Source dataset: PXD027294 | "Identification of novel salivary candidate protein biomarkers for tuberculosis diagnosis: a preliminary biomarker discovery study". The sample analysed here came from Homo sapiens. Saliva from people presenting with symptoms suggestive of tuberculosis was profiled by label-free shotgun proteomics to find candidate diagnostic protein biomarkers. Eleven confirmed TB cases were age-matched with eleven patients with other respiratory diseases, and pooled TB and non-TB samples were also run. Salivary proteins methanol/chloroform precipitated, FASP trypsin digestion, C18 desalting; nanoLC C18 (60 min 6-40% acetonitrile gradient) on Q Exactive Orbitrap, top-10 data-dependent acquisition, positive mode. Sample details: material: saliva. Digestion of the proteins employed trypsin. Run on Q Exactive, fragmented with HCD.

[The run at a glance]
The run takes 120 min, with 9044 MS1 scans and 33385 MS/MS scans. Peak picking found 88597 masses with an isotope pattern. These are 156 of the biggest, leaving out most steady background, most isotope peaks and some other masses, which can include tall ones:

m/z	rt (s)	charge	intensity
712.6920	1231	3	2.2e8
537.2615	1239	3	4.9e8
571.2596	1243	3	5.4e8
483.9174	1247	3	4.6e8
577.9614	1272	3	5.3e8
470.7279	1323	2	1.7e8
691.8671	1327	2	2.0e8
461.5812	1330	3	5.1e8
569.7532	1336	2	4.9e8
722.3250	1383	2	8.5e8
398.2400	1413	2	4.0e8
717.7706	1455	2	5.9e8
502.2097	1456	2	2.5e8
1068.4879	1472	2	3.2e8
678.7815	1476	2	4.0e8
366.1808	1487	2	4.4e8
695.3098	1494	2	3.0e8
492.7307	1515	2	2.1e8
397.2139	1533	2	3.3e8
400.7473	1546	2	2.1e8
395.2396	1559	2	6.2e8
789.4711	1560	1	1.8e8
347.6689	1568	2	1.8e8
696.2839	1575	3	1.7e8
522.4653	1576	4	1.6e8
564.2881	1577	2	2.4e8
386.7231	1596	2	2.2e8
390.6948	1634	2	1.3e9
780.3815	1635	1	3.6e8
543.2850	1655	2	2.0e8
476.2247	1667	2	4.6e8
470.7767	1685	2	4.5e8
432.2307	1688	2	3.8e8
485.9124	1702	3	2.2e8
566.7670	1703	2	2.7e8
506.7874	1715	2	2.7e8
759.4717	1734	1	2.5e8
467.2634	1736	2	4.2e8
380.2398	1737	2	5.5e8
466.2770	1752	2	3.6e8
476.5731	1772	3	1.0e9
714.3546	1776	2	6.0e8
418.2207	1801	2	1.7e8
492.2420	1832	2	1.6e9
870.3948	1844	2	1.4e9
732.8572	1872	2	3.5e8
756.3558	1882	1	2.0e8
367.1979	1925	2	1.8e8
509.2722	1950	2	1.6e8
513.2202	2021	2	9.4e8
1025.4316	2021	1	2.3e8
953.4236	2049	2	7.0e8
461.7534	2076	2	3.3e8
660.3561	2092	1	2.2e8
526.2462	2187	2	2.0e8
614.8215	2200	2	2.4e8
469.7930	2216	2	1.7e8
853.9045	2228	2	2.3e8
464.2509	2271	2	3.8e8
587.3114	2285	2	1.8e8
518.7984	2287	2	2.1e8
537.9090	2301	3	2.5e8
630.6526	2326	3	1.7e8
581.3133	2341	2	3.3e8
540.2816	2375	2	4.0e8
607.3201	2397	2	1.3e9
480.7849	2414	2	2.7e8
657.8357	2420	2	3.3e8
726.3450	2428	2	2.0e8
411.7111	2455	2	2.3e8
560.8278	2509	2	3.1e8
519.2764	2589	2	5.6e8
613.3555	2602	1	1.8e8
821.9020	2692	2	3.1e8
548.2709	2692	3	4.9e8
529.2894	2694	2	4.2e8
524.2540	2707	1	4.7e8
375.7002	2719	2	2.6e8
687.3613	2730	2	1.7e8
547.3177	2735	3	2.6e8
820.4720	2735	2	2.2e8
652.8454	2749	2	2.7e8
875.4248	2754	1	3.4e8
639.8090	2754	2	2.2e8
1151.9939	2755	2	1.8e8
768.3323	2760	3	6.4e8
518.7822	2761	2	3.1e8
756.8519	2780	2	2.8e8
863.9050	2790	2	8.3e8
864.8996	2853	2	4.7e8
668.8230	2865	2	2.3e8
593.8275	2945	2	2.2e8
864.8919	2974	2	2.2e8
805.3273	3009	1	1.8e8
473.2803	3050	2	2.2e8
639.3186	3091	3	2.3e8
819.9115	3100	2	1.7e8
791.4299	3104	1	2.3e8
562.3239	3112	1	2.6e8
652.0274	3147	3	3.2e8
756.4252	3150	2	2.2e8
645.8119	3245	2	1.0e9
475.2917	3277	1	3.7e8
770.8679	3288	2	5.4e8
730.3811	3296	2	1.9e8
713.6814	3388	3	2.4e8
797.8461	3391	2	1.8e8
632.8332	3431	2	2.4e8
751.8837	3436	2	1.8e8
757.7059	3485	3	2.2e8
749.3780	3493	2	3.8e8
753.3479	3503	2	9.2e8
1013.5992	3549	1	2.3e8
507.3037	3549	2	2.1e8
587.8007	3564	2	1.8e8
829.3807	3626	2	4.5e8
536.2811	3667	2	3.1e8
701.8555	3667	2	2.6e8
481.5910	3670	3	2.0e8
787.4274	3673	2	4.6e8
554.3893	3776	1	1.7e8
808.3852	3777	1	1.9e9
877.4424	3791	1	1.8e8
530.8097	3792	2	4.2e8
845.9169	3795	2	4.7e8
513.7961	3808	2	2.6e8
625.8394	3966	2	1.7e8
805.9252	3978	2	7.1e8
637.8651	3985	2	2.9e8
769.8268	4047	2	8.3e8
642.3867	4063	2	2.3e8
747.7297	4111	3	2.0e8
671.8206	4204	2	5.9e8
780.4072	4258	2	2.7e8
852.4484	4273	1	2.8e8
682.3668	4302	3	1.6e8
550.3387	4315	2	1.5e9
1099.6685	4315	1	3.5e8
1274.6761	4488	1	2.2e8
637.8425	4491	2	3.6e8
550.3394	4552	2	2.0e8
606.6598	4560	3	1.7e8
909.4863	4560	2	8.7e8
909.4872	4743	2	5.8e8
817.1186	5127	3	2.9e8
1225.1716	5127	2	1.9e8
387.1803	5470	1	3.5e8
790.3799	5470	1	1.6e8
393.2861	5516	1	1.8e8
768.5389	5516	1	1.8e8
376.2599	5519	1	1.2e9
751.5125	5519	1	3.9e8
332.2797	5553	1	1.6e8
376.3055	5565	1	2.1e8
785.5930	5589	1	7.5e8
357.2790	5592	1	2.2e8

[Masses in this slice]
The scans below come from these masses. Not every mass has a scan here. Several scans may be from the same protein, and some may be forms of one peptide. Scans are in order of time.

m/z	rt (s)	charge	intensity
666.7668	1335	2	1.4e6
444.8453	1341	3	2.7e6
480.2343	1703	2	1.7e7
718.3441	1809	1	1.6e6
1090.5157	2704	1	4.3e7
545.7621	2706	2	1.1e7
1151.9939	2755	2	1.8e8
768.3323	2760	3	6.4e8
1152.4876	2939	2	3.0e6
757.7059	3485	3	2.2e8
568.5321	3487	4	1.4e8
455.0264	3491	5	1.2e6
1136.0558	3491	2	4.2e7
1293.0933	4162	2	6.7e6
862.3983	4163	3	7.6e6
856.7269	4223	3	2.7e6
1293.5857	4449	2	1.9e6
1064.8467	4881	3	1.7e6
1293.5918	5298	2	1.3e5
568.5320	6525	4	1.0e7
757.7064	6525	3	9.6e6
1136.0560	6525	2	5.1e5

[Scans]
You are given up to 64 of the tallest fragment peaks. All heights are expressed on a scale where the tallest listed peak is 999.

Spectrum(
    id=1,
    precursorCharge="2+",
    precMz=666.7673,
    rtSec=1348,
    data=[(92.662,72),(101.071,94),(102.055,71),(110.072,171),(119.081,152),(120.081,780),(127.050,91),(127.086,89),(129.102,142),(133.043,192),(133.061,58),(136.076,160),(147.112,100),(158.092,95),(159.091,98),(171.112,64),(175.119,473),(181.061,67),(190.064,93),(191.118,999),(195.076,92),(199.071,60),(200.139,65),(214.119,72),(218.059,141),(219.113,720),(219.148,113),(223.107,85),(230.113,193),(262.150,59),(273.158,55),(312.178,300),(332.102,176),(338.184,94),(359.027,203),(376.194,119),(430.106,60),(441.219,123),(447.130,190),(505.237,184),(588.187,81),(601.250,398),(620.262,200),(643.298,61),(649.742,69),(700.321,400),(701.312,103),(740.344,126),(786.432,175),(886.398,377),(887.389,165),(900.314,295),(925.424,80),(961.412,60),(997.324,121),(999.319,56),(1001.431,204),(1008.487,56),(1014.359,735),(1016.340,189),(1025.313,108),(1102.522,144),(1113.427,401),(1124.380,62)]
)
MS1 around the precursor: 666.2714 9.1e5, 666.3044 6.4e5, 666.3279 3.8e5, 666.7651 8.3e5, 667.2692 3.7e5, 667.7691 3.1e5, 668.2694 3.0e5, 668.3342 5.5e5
Rank 1: C(cam)GNDWVC(cam)EHR
Posterior probability: 0.99
Fragment ions:
| m/z | ion |
|---|---|
| 102.055 | E immonium |
| 110.072 | H immonium |
| 133.043 | a1 |
| 158.092 | y1-NH3 |
| 159.091 | W immonium |
| 175.119 | y1 |
| 190.064 | a2 |
| 218.059 | b2 |
| 312.178 | y2 |
| 332.102 | b3 |
| 430.106 | b4-NH3 |
| 441.219 | y3 |
| 447.130 | b4 |
| 601.250 | y4 |
| 700.321 | y5 |
| 886.398 | y6 |
| 1001.431 | y7 |

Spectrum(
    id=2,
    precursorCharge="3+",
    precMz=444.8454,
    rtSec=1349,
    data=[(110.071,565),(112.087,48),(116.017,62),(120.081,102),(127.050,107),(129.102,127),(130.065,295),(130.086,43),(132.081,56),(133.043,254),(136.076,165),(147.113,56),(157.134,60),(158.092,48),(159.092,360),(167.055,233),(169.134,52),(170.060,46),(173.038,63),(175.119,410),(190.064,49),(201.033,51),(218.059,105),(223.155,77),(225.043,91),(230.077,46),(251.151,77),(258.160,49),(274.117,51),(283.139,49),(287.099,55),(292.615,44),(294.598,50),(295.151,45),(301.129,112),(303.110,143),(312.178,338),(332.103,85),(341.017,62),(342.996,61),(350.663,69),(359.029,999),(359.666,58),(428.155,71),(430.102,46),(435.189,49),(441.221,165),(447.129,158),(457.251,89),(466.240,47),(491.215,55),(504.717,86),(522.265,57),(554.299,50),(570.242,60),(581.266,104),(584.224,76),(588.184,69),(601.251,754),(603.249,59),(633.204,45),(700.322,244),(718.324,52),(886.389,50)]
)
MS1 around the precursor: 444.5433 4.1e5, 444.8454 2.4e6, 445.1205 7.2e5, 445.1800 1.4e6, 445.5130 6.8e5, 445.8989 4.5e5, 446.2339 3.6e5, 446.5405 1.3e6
The same neutral mass as scan 1, in a different charge state and at about the same time. Recurring here: scan 1's b2, b3, b4, y1, y2, y3, y4 and y5.
Rank 1: C(cam)GNDWVC(cam)EHR
Posterior probability: 0.99
Fragment ions:
| m/z | ion |
|---|---|
| 110.071 | H immonium |
| 112.087 | R-NH3 immonium |
| 133.043 | a1 |
| 158.092 | y1-NH3 |
| 159.092 | W immonium |
| 175.119 | y1 |
| 190.064 | a2 |
| 218.059 | b2 |
| 230.077 | internal ND |
| 287.099 | internal GND |
| 292.615 | y4-NH3++ |
| 295.151 | y2-NH3 |
| 301.129 | y4++ |
| 312.178 | y2 |
| 332.103 | b3 |
| 350.663 | y5++ |
| 430.102 | b4-NH3 |
| 435.189 | y6-NH3++ |
| 441.221 | y3 |
| 447.129 | b4 |
| 584.224 | y4-NH3 |
| 601.251 | y4 |
| 633.204 | b5 |
| 700.322 | y5 |

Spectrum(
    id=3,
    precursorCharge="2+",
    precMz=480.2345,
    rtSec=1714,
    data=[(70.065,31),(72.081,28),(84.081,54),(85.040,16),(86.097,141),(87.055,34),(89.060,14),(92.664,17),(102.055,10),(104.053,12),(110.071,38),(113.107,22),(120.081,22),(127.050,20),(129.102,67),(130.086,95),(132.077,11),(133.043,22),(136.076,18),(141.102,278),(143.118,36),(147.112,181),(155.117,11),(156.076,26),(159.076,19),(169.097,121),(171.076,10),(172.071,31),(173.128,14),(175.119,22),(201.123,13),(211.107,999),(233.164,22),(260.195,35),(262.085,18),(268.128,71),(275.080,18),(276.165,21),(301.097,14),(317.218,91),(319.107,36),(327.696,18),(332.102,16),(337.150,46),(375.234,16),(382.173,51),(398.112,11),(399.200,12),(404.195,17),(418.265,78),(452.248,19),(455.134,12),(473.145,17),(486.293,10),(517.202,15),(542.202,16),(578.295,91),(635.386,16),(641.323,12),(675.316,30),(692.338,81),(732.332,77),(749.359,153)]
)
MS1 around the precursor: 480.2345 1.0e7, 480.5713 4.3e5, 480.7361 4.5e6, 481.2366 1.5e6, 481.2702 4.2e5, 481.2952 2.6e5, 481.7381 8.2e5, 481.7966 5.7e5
Rank 1: IN(-nh3)GNC(cam)TGIK
Posterior probability: 0.75
Fragment ions:
| m/z | ion |
|---|---|
| 84.081 | K-NH3 immonium |
| 86.097 | L/I immonium |
| 87.055 | N immonium |
| 129.102 | y1-H2O |
| 130.086 | y1-NH3 |
| 133.043 | C(cam) immonium |
| 147.112 | y1 |
| 159.076 | internal TG |
| 172.071 | internal GN |
| 201.123 | y4-NH3++ |
| 211.107 | b2 |
| 260.195 | y2 |
| 262.085 | internal C(cam)T |
| 268.128 | b3 |
| 275.080 | internal NC(cam) |
| 301.097 | internal C(cam)TG-H2O |
| 317.218 | y3 |
| 319.107 | internal C(cam)TG |
| 332.102 | internal GNC(cam) |
| 382.173 | b4 |
| 418.265 | y4 |
| 542.202 | b5 |
| 578.295 | y5 |
| 675.316 | y6-NH3 |
| 692.338 | y6 |
| 732.332 | y7-NH3 |
| 749.359 | y7 |

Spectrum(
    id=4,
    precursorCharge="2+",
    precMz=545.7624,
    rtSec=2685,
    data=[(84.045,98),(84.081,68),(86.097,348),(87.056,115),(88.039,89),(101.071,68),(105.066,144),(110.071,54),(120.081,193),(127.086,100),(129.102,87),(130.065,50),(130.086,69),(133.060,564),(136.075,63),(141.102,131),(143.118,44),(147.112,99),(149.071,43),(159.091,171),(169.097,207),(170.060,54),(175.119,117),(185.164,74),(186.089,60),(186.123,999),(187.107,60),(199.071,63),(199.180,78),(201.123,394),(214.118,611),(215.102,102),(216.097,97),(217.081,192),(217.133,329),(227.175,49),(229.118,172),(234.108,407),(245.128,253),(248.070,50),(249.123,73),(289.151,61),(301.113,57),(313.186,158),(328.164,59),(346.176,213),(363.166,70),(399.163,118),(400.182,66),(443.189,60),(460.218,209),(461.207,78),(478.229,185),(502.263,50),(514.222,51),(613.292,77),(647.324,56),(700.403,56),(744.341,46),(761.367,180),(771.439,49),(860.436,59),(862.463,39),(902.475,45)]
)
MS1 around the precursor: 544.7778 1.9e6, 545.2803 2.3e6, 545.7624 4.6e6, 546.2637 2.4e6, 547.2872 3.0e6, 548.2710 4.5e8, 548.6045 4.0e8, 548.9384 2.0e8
Rank 1: NVVDGQPFTN
Posterior probability: 0.99
Fragment ions:
| m/z | ion |
|---|---|
| 84.045 | Q-NH3 immonium |
| 87.056 | a1 |
| 88.039 | D immonium |
| 101.071 | Q immonium |
| 120.081 | F immonium |
| 133.060 | y1 |
| 186.089 | internal GQ |
| 186.123 | a2 |
| 187.107 | internal VD-CO |
| 214.118 | b2 |
| 215.102 | internal VD |
| 216.097 | y2-H2O |
| 217.081 | y2-NH3 |
| 217.133 | internal PF-CO |
| 234.108 | y2 |
| 245.128 | internal PF |
| 249.123 | internal FT |
| 301.113 | internal DGQ |
| 313.186 | b3 |
| 328.164 | internal PFT-H2O |
| 346.176 | internal PFT |
| 363.166 | y3-H2O |
| 400.182 | internal VDGQ |
| 460.218 | y4-H2O |
| 461.207 | y4-NH3 |
| 478.229 | y4 |
| 613.292 | b6 |

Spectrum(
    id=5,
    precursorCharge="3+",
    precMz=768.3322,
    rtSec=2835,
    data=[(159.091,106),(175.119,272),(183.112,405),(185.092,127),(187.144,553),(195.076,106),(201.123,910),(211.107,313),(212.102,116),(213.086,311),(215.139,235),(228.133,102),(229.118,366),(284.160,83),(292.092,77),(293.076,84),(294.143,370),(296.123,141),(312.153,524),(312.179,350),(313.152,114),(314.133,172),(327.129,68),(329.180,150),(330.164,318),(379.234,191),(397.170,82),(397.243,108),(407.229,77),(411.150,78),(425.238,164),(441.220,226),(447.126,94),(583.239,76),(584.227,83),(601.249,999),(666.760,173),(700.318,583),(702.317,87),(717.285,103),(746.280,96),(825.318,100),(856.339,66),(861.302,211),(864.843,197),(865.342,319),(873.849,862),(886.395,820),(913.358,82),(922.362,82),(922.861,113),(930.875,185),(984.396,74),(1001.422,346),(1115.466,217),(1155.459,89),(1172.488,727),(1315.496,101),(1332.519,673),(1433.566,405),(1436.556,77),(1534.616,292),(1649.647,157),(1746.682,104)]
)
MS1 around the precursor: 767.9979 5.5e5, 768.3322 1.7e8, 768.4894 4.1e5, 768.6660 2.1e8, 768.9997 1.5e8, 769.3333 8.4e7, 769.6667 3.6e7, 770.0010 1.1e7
Compared with scan 1, the neutral mass is about 970.45 Da heavier. The peaks in common include scan 1's y1, y2, y3, y4, y5, y6 and y7.
Rank 1: EVTINPDTTC(cam)GNDWVC(cam)EHR
Posterior probability: 0.99
Fragment ions:
| m/z | ion |
|---|---|
| 159.091 | W immonium |
| 175.119 | y1 |
| 185.092 | internal PD-CO |
| 187.144 | internal TI-CO |
| 201.123 | a2 |
| 211.107 | b2-H2O |
| 212.102 | internal NP |
| 213.086 | internal PD |
| 215.139 | internal TI |
| 228.133 | internal IN |
| 229.118 | b2 |
| 296.123 | internal PDT-H2O |
| 312.153 | b3-H2O |
| 312.179 | y2 |
| 314.133 | internal PDT |
| 327.129 | internal NPD |
| 329.180 | internal TIN |
| 330.164 | b3 |
| 425.238 | b4-H2O |
| 441.220 | y3 |
| 447.126 | internal C(cam)GND |
| 583.239 | y4-H2O |
| 584.227 | y4-NH3 |
| 601.249 | y4 |
| 666.760 | y10++ |
| 700.318 | y5 |
| 717.285 | y11++ |
| 825.318 | y13++ |
| 864.843 | y14-H2O++ |
| 865.342 | y14-NH3++ |
| 873.849 | y14++ |
| 886.395 | y6 |
| 922.362 | y15-NH3++ |
| 922.861 | y15-NH3++ M+1 |
| 930.875 | y15++ |
| 984.396 | y7-NH3 |
| 1001.422 | y7 |
| 1115.466 | y8 |
| 1155.459 | y9-NH3 |
| 1172.488 | y9 |
| 1315.496 | y10-NH3 |
| 1332.519 | y10 |
| 1433.566 | y11 |
| 1534.616 | y12 |
| 1649.647 | y13 |
| 1746.682 | y14 |

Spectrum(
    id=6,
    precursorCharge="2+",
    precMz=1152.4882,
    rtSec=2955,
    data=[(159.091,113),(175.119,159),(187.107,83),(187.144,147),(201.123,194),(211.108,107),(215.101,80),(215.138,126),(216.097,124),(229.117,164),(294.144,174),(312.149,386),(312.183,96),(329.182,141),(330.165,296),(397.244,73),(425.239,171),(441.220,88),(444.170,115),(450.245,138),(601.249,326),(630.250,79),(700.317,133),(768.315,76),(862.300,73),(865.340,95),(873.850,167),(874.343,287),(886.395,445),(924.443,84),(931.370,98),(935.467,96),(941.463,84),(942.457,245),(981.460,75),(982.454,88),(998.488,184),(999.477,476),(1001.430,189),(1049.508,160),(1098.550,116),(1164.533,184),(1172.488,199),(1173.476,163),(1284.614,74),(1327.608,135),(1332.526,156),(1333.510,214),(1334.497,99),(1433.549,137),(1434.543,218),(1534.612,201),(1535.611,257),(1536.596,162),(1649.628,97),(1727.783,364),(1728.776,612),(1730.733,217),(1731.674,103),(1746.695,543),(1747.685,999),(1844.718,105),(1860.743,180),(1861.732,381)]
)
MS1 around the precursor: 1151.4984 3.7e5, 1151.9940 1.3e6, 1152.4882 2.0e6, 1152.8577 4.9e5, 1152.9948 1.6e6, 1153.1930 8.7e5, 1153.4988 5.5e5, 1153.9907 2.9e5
Against scan 5, this peptide measures about 0.99 Da heavier. The peaks in common include scan 5's y7, y9, y10, y11, y12, y13, y14 and y14++. Shifted by that mass, divided by the ion's charge: that scan's y15++ to 931.370.
Rank 1: EVTIN(deam)PDTTC(cam)GNDWVC(cam)EHR
Posterior probability: 0.75
Lower-ranked matches: EVTINPDTTC(cam)GN(deam)DWVC(cam)EHR (confidence 0.20)
Positional isomers that this scan does not fully resolve.
Fragment ions (top candidate):
| m/z | ion |
|---|---|
| 159.091 | W immonium |
| 175.119 | y1 |
| 187.144 | internal TI-CO |
| 201.123 | a2 |
| 211.108 | b2-H2O |
| 215.138 | internal TI |
| 229.117 | b2 |
| 312.149 | b3-H2O |
| 312.183 | y2 |
| 330.165 | b3 |
| 425.239 | b4-H2O |
| 441.220 | y3 |
| 601.249 | y4 |
| 700.317 | y5 |
| 865.340 | y14-NH3++ |
| 873.850 | y14++ |
| 886.395 | y6 |
| 931.370 | y15++ |
| 1001.430 | y7 |
| 1172.488 | y9 |
| 1332.526 | y10 |
| 1433.549 | y11 |
| 1434.543 | y11 M+1 |
| 1534.612 | y12 |
| 1535.611 | y12 M+1 |
| 1649.628 | y13 |
| 1746.695 | y14 |
| 1747.685 | y14 M+1 |
| 1844.718 | y15-NH3 |
| 1861.732 | y15 |

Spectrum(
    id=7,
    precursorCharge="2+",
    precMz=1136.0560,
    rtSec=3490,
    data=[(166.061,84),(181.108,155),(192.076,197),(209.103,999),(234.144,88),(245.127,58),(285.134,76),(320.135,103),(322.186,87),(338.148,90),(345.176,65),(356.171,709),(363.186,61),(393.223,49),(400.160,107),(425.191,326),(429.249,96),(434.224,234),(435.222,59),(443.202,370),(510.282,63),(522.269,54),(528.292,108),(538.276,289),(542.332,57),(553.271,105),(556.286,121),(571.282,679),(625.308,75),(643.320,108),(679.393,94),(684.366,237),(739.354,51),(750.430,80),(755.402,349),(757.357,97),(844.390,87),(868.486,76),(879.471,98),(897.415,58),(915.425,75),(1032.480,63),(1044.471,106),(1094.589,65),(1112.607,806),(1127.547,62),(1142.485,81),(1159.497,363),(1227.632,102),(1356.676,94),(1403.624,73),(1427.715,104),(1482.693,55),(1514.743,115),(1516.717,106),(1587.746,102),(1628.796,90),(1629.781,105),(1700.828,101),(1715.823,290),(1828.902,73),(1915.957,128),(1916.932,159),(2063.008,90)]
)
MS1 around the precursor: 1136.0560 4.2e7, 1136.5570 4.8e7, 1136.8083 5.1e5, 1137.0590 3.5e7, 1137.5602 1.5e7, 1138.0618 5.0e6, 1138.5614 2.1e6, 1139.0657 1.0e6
Rank 1: AHFSISNSAEDPFIAIHAESK
Posterior probability: 0.99
Fragment ions:
| m/z | ion |
|---|---|
| 181.108 | a2 |
| 209.103 | b2 |
| 234.144 | y2 |
| 245.127 | internal PF |
| 285.134 | internal HF |
| 320.135 | internal HAE-H2O |
| 322.186 | internal AIH |
| 338.148 | internal HAE |
| 345.176 | y3-H2O |
| 356.171 | b3 |
| 363.186 | y3 |
| 393.223 | internal AIHA |
| 425.191 | b4-H2O |
| 429.249 | internal PFIA |
| 434.224 | y4 |
| 435.222 | internal FSIS |
| 443.202 | b4 |
| 528.292 | a5 |
| 538.276 | b5-H2O |
| 542.332 | internal PFIAI |
| 553.271 | y5-H2O |
| 556.286 | b5 |
| 571.282 | y5 |
| 625.308 | b6-H2O |
| 643.320 | b6 |
| 679.393 | internal PFIAIH |
| 684.366 | y6 |
| 739.354 | b7-H2O |
| 755.402 | y7 |
| 757.357 | b7 |
| 844.390 | b8 |
| 868.486 | y8 |
| 897.415 | b9-H2O |
| 915.425 | b9 |
| 1044.471 | b10 |
| 1094.589 | y10-H2O |
| 1112.607 | y10 |
| 1127.547 | precursor-NH3++ |
| 1159.497 | b11 |
| 1227.632 | y11 |
| 1356.676 | y12 |
| 1403.624 | b13 |
| 1427.715 | y13 |
| 1514.743 | y14 |
| 1587.746 | b15 |
| 1628.796 | y15 |
| 1700.828 | b16 |
| 1715.823 | y16 |
| 1828.902 | y17 |
| 2063.008 | y19 |

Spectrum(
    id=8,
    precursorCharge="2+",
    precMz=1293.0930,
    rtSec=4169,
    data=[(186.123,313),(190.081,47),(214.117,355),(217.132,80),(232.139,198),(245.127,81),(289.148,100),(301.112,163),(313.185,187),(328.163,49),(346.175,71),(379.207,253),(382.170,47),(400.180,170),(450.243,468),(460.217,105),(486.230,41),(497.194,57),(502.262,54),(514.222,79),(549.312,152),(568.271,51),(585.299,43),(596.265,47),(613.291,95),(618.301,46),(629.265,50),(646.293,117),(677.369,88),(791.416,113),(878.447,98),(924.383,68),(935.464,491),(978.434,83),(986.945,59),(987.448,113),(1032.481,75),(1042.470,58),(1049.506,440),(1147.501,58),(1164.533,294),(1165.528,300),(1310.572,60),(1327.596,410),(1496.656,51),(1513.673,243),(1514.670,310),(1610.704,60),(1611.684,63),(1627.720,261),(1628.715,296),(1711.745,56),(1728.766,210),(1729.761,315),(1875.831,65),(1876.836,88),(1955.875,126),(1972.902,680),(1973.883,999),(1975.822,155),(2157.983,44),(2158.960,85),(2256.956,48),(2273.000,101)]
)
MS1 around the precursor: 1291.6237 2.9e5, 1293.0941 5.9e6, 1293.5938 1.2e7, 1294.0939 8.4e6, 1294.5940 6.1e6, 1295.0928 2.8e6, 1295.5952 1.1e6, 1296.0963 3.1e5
Compared with scan 4, the neutral mass is about 1494.66 Da heavier. Recurring here: that scan's b2, b3 and b6. Shifted by that mass: that scan's y1 to 1627.720 (y14 here), y2 to 1728.766 (y15 here).
Rank 1: NVVDGQPFTNWYDNGSNQVAFGR
Posterior probability: 0.99
Fragment ions:
| m/z | ion |
|---|---|
| 186.123 | a2 |
| 214.117 | b2 |
| 217.132 | internal PF-CO |
| 232.139 | y2 |
| 245.127 | internal PF |
| 301.112 | internal DGQ |
| 313.185 | b3 |
| 328.163 | internal PFT-H2O |
| 346.175 | internal PFT |
| 379.207 | y3 |
| 400.180 | internal VDGQ |
| 450.243 | y4 |
| 460.217 | internal PFTN |
| 549.312 | y5 |
| 585.299 | a6 |
| 596.265 | b6-NH3 |
| 613.291 | b6 |
| 646.293 | internal PFTNW |
| 677.369 | y6 |
| 791.416 | y7 |
| 878.447 | y8 |
| 935.464 | y9 |
| 978.434 | y17-NH3++ |
| 986.945 | y17++ |
| 987.448 | y17++ M+1 |
| 1032.481 | y10-NH3 |
| 1042.470 | y18-NH3++ |
| 1049.506 | y10 |
| 1147.501 | y11-NH3 |
| 1164.533 | y11 |
| 1165.528 | y11 M+1 |
| 1310.572 | y12-NH3 |
| 1327.596 | y12 |
| 1496.656 | y13-NH3 |
| 1513.673 | y13 |
| 1514.670 | y13 M+1 |
| 1627.720 | y14 |
| 1628.715 | y14 M+1 |
| 1711.745 | y15-NH3 |
| 1728.766 | y15 |
| 1729.761 | y15 M+1 |
| 1875.831 | y16 |
| 1876.836 | y16 M+1 |
| 2273.000 | y20 |

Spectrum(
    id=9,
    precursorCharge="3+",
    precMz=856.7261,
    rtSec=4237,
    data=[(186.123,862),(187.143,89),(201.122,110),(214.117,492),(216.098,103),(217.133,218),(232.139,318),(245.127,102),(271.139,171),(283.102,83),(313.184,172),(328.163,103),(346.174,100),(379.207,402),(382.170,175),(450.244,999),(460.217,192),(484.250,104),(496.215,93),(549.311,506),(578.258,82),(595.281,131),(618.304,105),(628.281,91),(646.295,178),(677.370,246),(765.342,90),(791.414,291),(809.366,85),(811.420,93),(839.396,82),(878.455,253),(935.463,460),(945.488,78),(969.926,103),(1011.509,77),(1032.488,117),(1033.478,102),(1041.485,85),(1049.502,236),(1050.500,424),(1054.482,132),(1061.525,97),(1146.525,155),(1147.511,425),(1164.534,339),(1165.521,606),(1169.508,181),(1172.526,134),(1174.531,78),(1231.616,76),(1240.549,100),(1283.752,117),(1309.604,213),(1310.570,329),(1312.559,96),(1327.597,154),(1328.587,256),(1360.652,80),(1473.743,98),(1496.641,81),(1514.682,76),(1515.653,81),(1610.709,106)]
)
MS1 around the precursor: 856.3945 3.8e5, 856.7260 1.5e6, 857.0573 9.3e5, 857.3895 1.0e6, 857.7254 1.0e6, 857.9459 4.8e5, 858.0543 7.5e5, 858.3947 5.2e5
Relative to scan 8, this peptide measures about 17.01 Da lighter. The peaks in common include that scan's y4, y5, y6, y7, y9, y10, y11 and y12.
Rank 1: NVVDGQPFTN(-nh3)WYDNGSNQVAFGR
Posterior probability: 0.60
Lower-ranked matches: NVVDGQ(-nh3)PFTNWYDNGSNQVAFGR (confidence 0.05)
Positional isomers that this scan does not fully resolve.
Fragment ions (top candidate):
| m/z | ion |
|---|---|
| 186.123 | a2 |
| 214.117 | b2 |
| 217.133 | internal PF-CO |
| 232.139 | y2 |
| 245.127 | internal PF |
| 313.184 | b3 |
| 328.163 | internal PFT-H2O |
| 346.174 | internal PFT |
| 379.207 | y3 |
| 450.244 | y4 |
| 549.311 | y5 |
| 595.281 | b6-H2O |
| 677.370 | y6 |
| 791.414 | y7 |
| 839.396 | b8-H2O |
| 935.463 | y9 |
| 969.926 | y17-NH3++ |
| 1032.488 | y10-NH3 |
| 1049.502 | y10 |
| 1146.525 | y11-H2O |
| 1147.511 | y11-NH3 |
| 1164.534 | y11 |
| 1169.508 | y21-NH3++ |
| 1310.570 | y12-NH3 |
| 1327.597 | y12 |
| 1496.641 | y13-NH3 |

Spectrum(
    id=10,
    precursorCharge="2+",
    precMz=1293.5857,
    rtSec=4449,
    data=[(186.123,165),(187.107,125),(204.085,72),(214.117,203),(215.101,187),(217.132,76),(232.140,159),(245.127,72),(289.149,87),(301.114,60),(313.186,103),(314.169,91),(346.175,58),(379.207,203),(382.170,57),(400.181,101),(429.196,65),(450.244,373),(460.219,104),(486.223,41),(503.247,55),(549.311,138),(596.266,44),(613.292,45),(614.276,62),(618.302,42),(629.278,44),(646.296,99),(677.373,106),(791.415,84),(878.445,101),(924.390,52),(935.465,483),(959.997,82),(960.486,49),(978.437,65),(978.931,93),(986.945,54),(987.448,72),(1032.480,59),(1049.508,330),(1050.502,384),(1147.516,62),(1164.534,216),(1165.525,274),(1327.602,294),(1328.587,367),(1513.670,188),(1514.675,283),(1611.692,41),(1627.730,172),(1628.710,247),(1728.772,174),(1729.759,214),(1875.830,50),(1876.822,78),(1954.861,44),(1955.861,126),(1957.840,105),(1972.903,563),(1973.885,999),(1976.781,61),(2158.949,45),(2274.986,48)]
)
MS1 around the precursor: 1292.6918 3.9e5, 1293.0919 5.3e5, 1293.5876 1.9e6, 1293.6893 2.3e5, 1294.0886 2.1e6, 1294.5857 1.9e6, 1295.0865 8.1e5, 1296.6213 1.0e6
Relative to scan 8, this peptide measures about 0.99 Da heavier. Recurring here: scan 8's y10, y11, y12, y13, y14, y15, y16 and y17++. Moved by the same mass: scan 8's b2 to 215.101, b3 to 314.169, b6 to 614.276.
Rank 1: N(deam)VVDGQPFTNWYDNGSNQVAFGR
Posterior probability: 0.95
Fragment ions:
| m/z | ion |
|---|---|
| 187.107 | a2 |
| 215.101 | b2 |
| 217.132 | internal PF-CO |
| 232.140 | y2 |
| 245.127 | internal PF |
| 301.114 | internal DGQ |
| 314.169 | b3 |
| 346.175 | internal PFT |
| 379.207 | y3 |
| 400.181 | internal VDGQ |
| 429.196 | b4 |
| 450.244 | y4 |
| 460.219 | internal PFTN |
| 486.223 | b5 |
| 549.311 | y5 |
| 596.266 | b6-H2O |
| 614.276 | b6 |
| 646.296 | internal PFTNW |
| 677.373 | y6 |
| 791.415 | y7 |
| 878.445 | y8 |
| 935.465 | y9 |
| 978.437 | y17-NH3++ |
| 978.931 | y17-NH3++ M+1 |
| 986.945 | y17++ |
| 987.448 | y17++ M+1 |
| 1032.480 | y10-NH3 |
| 1049.508 | y10 |
| 1147.516 | y11-NH3 |
| 1164.534 | y11 |
| 1327.602 | y12 |
| 1513.670 | y13 |
| 1514.675 | y13 M+1 |
| 1627.730 | y14 |
| 1728.772 | y15 |
| 1875.830 | y16 |
| 1876.822 | y16 M+1 |
| 1954.861 | y17-H2O |
| 1955.861 | y17-NH3 |
| 1972.903 | y17 |

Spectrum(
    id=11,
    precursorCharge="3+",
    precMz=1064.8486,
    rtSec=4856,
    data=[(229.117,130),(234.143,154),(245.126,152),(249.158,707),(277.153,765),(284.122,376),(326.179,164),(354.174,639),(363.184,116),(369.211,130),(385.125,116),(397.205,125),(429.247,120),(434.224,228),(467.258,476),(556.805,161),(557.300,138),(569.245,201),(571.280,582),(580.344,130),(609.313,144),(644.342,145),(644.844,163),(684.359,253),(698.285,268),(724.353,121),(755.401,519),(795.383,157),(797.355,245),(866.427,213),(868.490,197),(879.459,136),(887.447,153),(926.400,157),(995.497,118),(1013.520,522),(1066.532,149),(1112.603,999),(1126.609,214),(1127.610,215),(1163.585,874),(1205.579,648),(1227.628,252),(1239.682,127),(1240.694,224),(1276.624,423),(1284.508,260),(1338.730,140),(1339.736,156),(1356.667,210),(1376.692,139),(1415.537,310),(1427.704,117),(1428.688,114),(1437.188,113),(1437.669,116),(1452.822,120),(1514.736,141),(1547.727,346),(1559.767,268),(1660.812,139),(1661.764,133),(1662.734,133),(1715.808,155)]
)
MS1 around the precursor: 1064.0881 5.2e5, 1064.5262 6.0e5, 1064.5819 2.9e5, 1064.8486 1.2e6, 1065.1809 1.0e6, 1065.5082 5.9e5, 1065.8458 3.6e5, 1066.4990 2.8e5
Rank 1: no peptide assigned

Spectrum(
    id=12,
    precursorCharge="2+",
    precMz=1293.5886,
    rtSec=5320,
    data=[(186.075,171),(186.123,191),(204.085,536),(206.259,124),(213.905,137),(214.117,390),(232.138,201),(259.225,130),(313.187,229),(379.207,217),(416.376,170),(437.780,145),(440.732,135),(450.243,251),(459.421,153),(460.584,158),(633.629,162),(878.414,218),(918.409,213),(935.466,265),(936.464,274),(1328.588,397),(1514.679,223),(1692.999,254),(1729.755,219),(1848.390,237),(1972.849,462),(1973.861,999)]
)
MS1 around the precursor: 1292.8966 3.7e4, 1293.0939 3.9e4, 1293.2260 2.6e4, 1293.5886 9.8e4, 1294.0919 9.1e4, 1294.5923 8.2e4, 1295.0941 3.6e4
The same precursor as scan 10, but 15 min later. A modification may sit on another residue here, which would move the fragments between the two sites. The peaks in common include scan 10's y2, y3, y4 and y9.
Rank 1: NVVDGQPFTNWYDN(deam)GSNQVAFGR
Posterior probability: 0.85
Fragment ions:
| m/z | ion |
|---|---|
| 186.123 | a2 |
| 214.117 | b2 |
| 232.138 | y2 |
| 313.187 | b3 |
| 379.207 | y3 |
| 450.243 | y4 |
| 935.466 | y9 |
| 936.464 | y9 M+1 |
| 1328.588 | y12 |
| 1514.679 | y13 |
| 1729.755 | y15 |
| 1973.861 | y17 |

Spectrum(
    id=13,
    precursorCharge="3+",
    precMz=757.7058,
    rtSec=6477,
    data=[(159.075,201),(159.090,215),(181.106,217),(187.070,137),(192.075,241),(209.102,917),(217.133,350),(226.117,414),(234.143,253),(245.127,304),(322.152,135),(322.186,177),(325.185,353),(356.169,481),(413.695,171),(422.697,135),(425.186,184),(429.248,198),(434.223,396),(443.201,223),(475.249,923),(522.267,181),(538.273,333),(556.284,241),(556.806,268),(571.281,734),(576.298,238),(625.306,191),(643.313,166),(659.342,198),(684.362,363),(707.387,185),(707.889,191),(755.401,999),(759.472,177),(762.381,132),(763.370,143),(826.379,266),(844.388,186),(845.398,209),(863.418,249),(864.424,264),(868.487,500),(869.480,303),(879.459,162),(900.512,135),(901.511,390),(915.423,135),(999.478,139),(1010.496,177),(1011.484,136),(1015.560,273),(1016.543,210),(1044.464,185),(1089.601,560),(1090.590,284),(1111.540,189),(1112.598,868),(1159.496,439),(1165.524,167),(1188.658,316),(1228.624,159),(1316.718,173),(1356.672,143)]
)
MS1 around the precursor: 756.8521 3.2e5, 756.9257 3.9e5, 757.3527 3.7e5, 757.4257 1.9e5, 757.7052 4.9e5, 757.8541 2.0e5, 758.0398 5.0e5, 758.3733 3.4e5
The same neutral mass as scan 7, in a different charge state, but 50 min later. Recurring here: scan 7's y2, y4, y5, y6, y7, y8, y10 and y12.
Rank 1: AHFSISNSAEDPFIAIHAESK
Posterior probability: 0.99
Fragment ions:
| m/z | ion |
|---|---|
| 159.075 | internal SA |
| 181.106 | a2 |
| 209.102 | b2 |
| 217.133 | internal PF-CO |
| 234.143 | y2 |
| 245.127 | internal PF |
| 322.186 | internal AIH |
| 356.169 | b3 |
| 413.695 | b8-H2O++ |
| 422.697 | b8++ |
| 425.186 | b4-H2O |
| 429.248 | internal PFIA |
| 434.223 | y4 |
| 443.201 | b4 |
| 538.273 | b5-H2O |
| 556.284 | b5 |
| 556.806 | y10++ |
| 571.281 | y5 |
| 625.306 | b6-H2O |
| 643.313 | b6 |
| 684.362 | y6 |
| 755.401 | y7 |
| 826.379 | b8-H2O |
| 844.388 | b8 |
| 868.487 | y8 |
| 915.423 | b9 |
| 1015.560 | y9 |
| 1044.464 | b10 |
| 1112.598 | y10 |
| 1159.496 | b11 |
| 1356.672 | y12 |
Probable second peptide in the scan: DASGATFTWTPSSGK, 2+, precursor 756.85. Ions: b2 187.070, y5 475.249, y6 576.298, y8 863.418, y10 1111.540

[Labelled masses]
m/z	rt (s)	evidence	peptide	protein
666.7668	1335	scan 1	C(cam)GNDWVC(cam)EHR	AMY1A (or a close relative)
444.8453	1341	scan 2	C(cam)GNDWVC(cam)EHR	AMY1A (or a close relative)
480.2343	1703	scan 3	IN(-nh3)GNC(cam)TGIK (uncertain)	AMY1A (or a close relative), if the peptide is right
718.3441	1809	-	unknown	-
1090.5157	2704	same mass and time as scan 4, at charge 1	NVVDGQPFTN	AMY1A (or a close relative)
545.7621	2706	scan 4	NVVDGQPFTN	AMY1A (or a close relative)
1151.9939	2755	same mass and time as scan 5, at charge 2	EVTINPDTTC(cam)GNDWVC(cam)EHR	AMY1A (or a close relative)
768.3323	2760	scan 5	EVTINPDTTC(cam)GNDWVC(cam)EHR	AMY1A (or a close relative)
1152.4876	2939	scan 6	EVTIN(deam)PDTTC(cam)GNDWVC(cam)EHR (site uncertain)	AMY1A (or a close relative)
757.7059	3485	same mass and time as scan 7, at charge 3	AHFSISNSAEDPFIAIHAESK	AMY1A (or a close relative)
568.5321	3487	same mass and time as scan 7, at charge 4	AHFSISNSAEDPFIAIHAESK	AMY1A (or a close relative)
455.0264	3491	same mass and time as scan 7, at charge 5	AHFSISNSAEDPFIAIHAESK	AMY1A (or a close relative)
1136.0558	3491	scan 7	AHFSISNSAEDPFIAIHAESK	AMY1A (or a close relative)
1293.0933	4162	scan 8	NVVDGQPFTNWYDNGSNQVAFGR	AMY1A (or a close relative)
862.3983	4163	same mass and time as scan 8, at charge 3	NVVDGQPFTNWYDNGSNQVAFGR	AMY1A (or a close relative)
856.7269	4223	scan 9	NVVDGQPFTN(-nh3)WYDNGSNQVAFGR (uncertain)	AMY1A (or a close relative), if the peptide is right
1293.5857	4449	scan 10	N(deam)VVDGQPFTNWYDNGSNQVAFGR	AMY1A (or a close relative)
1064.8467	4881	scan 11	unknown	-
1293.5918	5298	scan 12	NVVDGQPFTNWYDN(deam)GSNQVAFGR	AMY1A (or a close relative)
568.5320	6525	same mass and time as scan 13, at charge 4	AHFSISNSAEDPFIAIHAESK	AMY1A (or a close relative)
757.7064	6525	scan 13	AHFSISNSAEDPFIAIHAESK	AMY1A (or a close relative)
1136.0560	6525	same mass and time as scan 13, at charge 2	AHFSISNSAEDPFIAIHAESK	AMY1A (or a close relative)

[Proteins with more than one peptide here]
- Scans 1, 2, 4, 5, 6, 7, 8, 10, 12 and 13: 5 peptides of Alpha-amylase 1A (AMY1A, P0DUB6). These scans cover residues 384-402, 414-436 and 490-510 of its 511 residues. Each could also come from a close relative. Scans 3 and 9 may belong here too.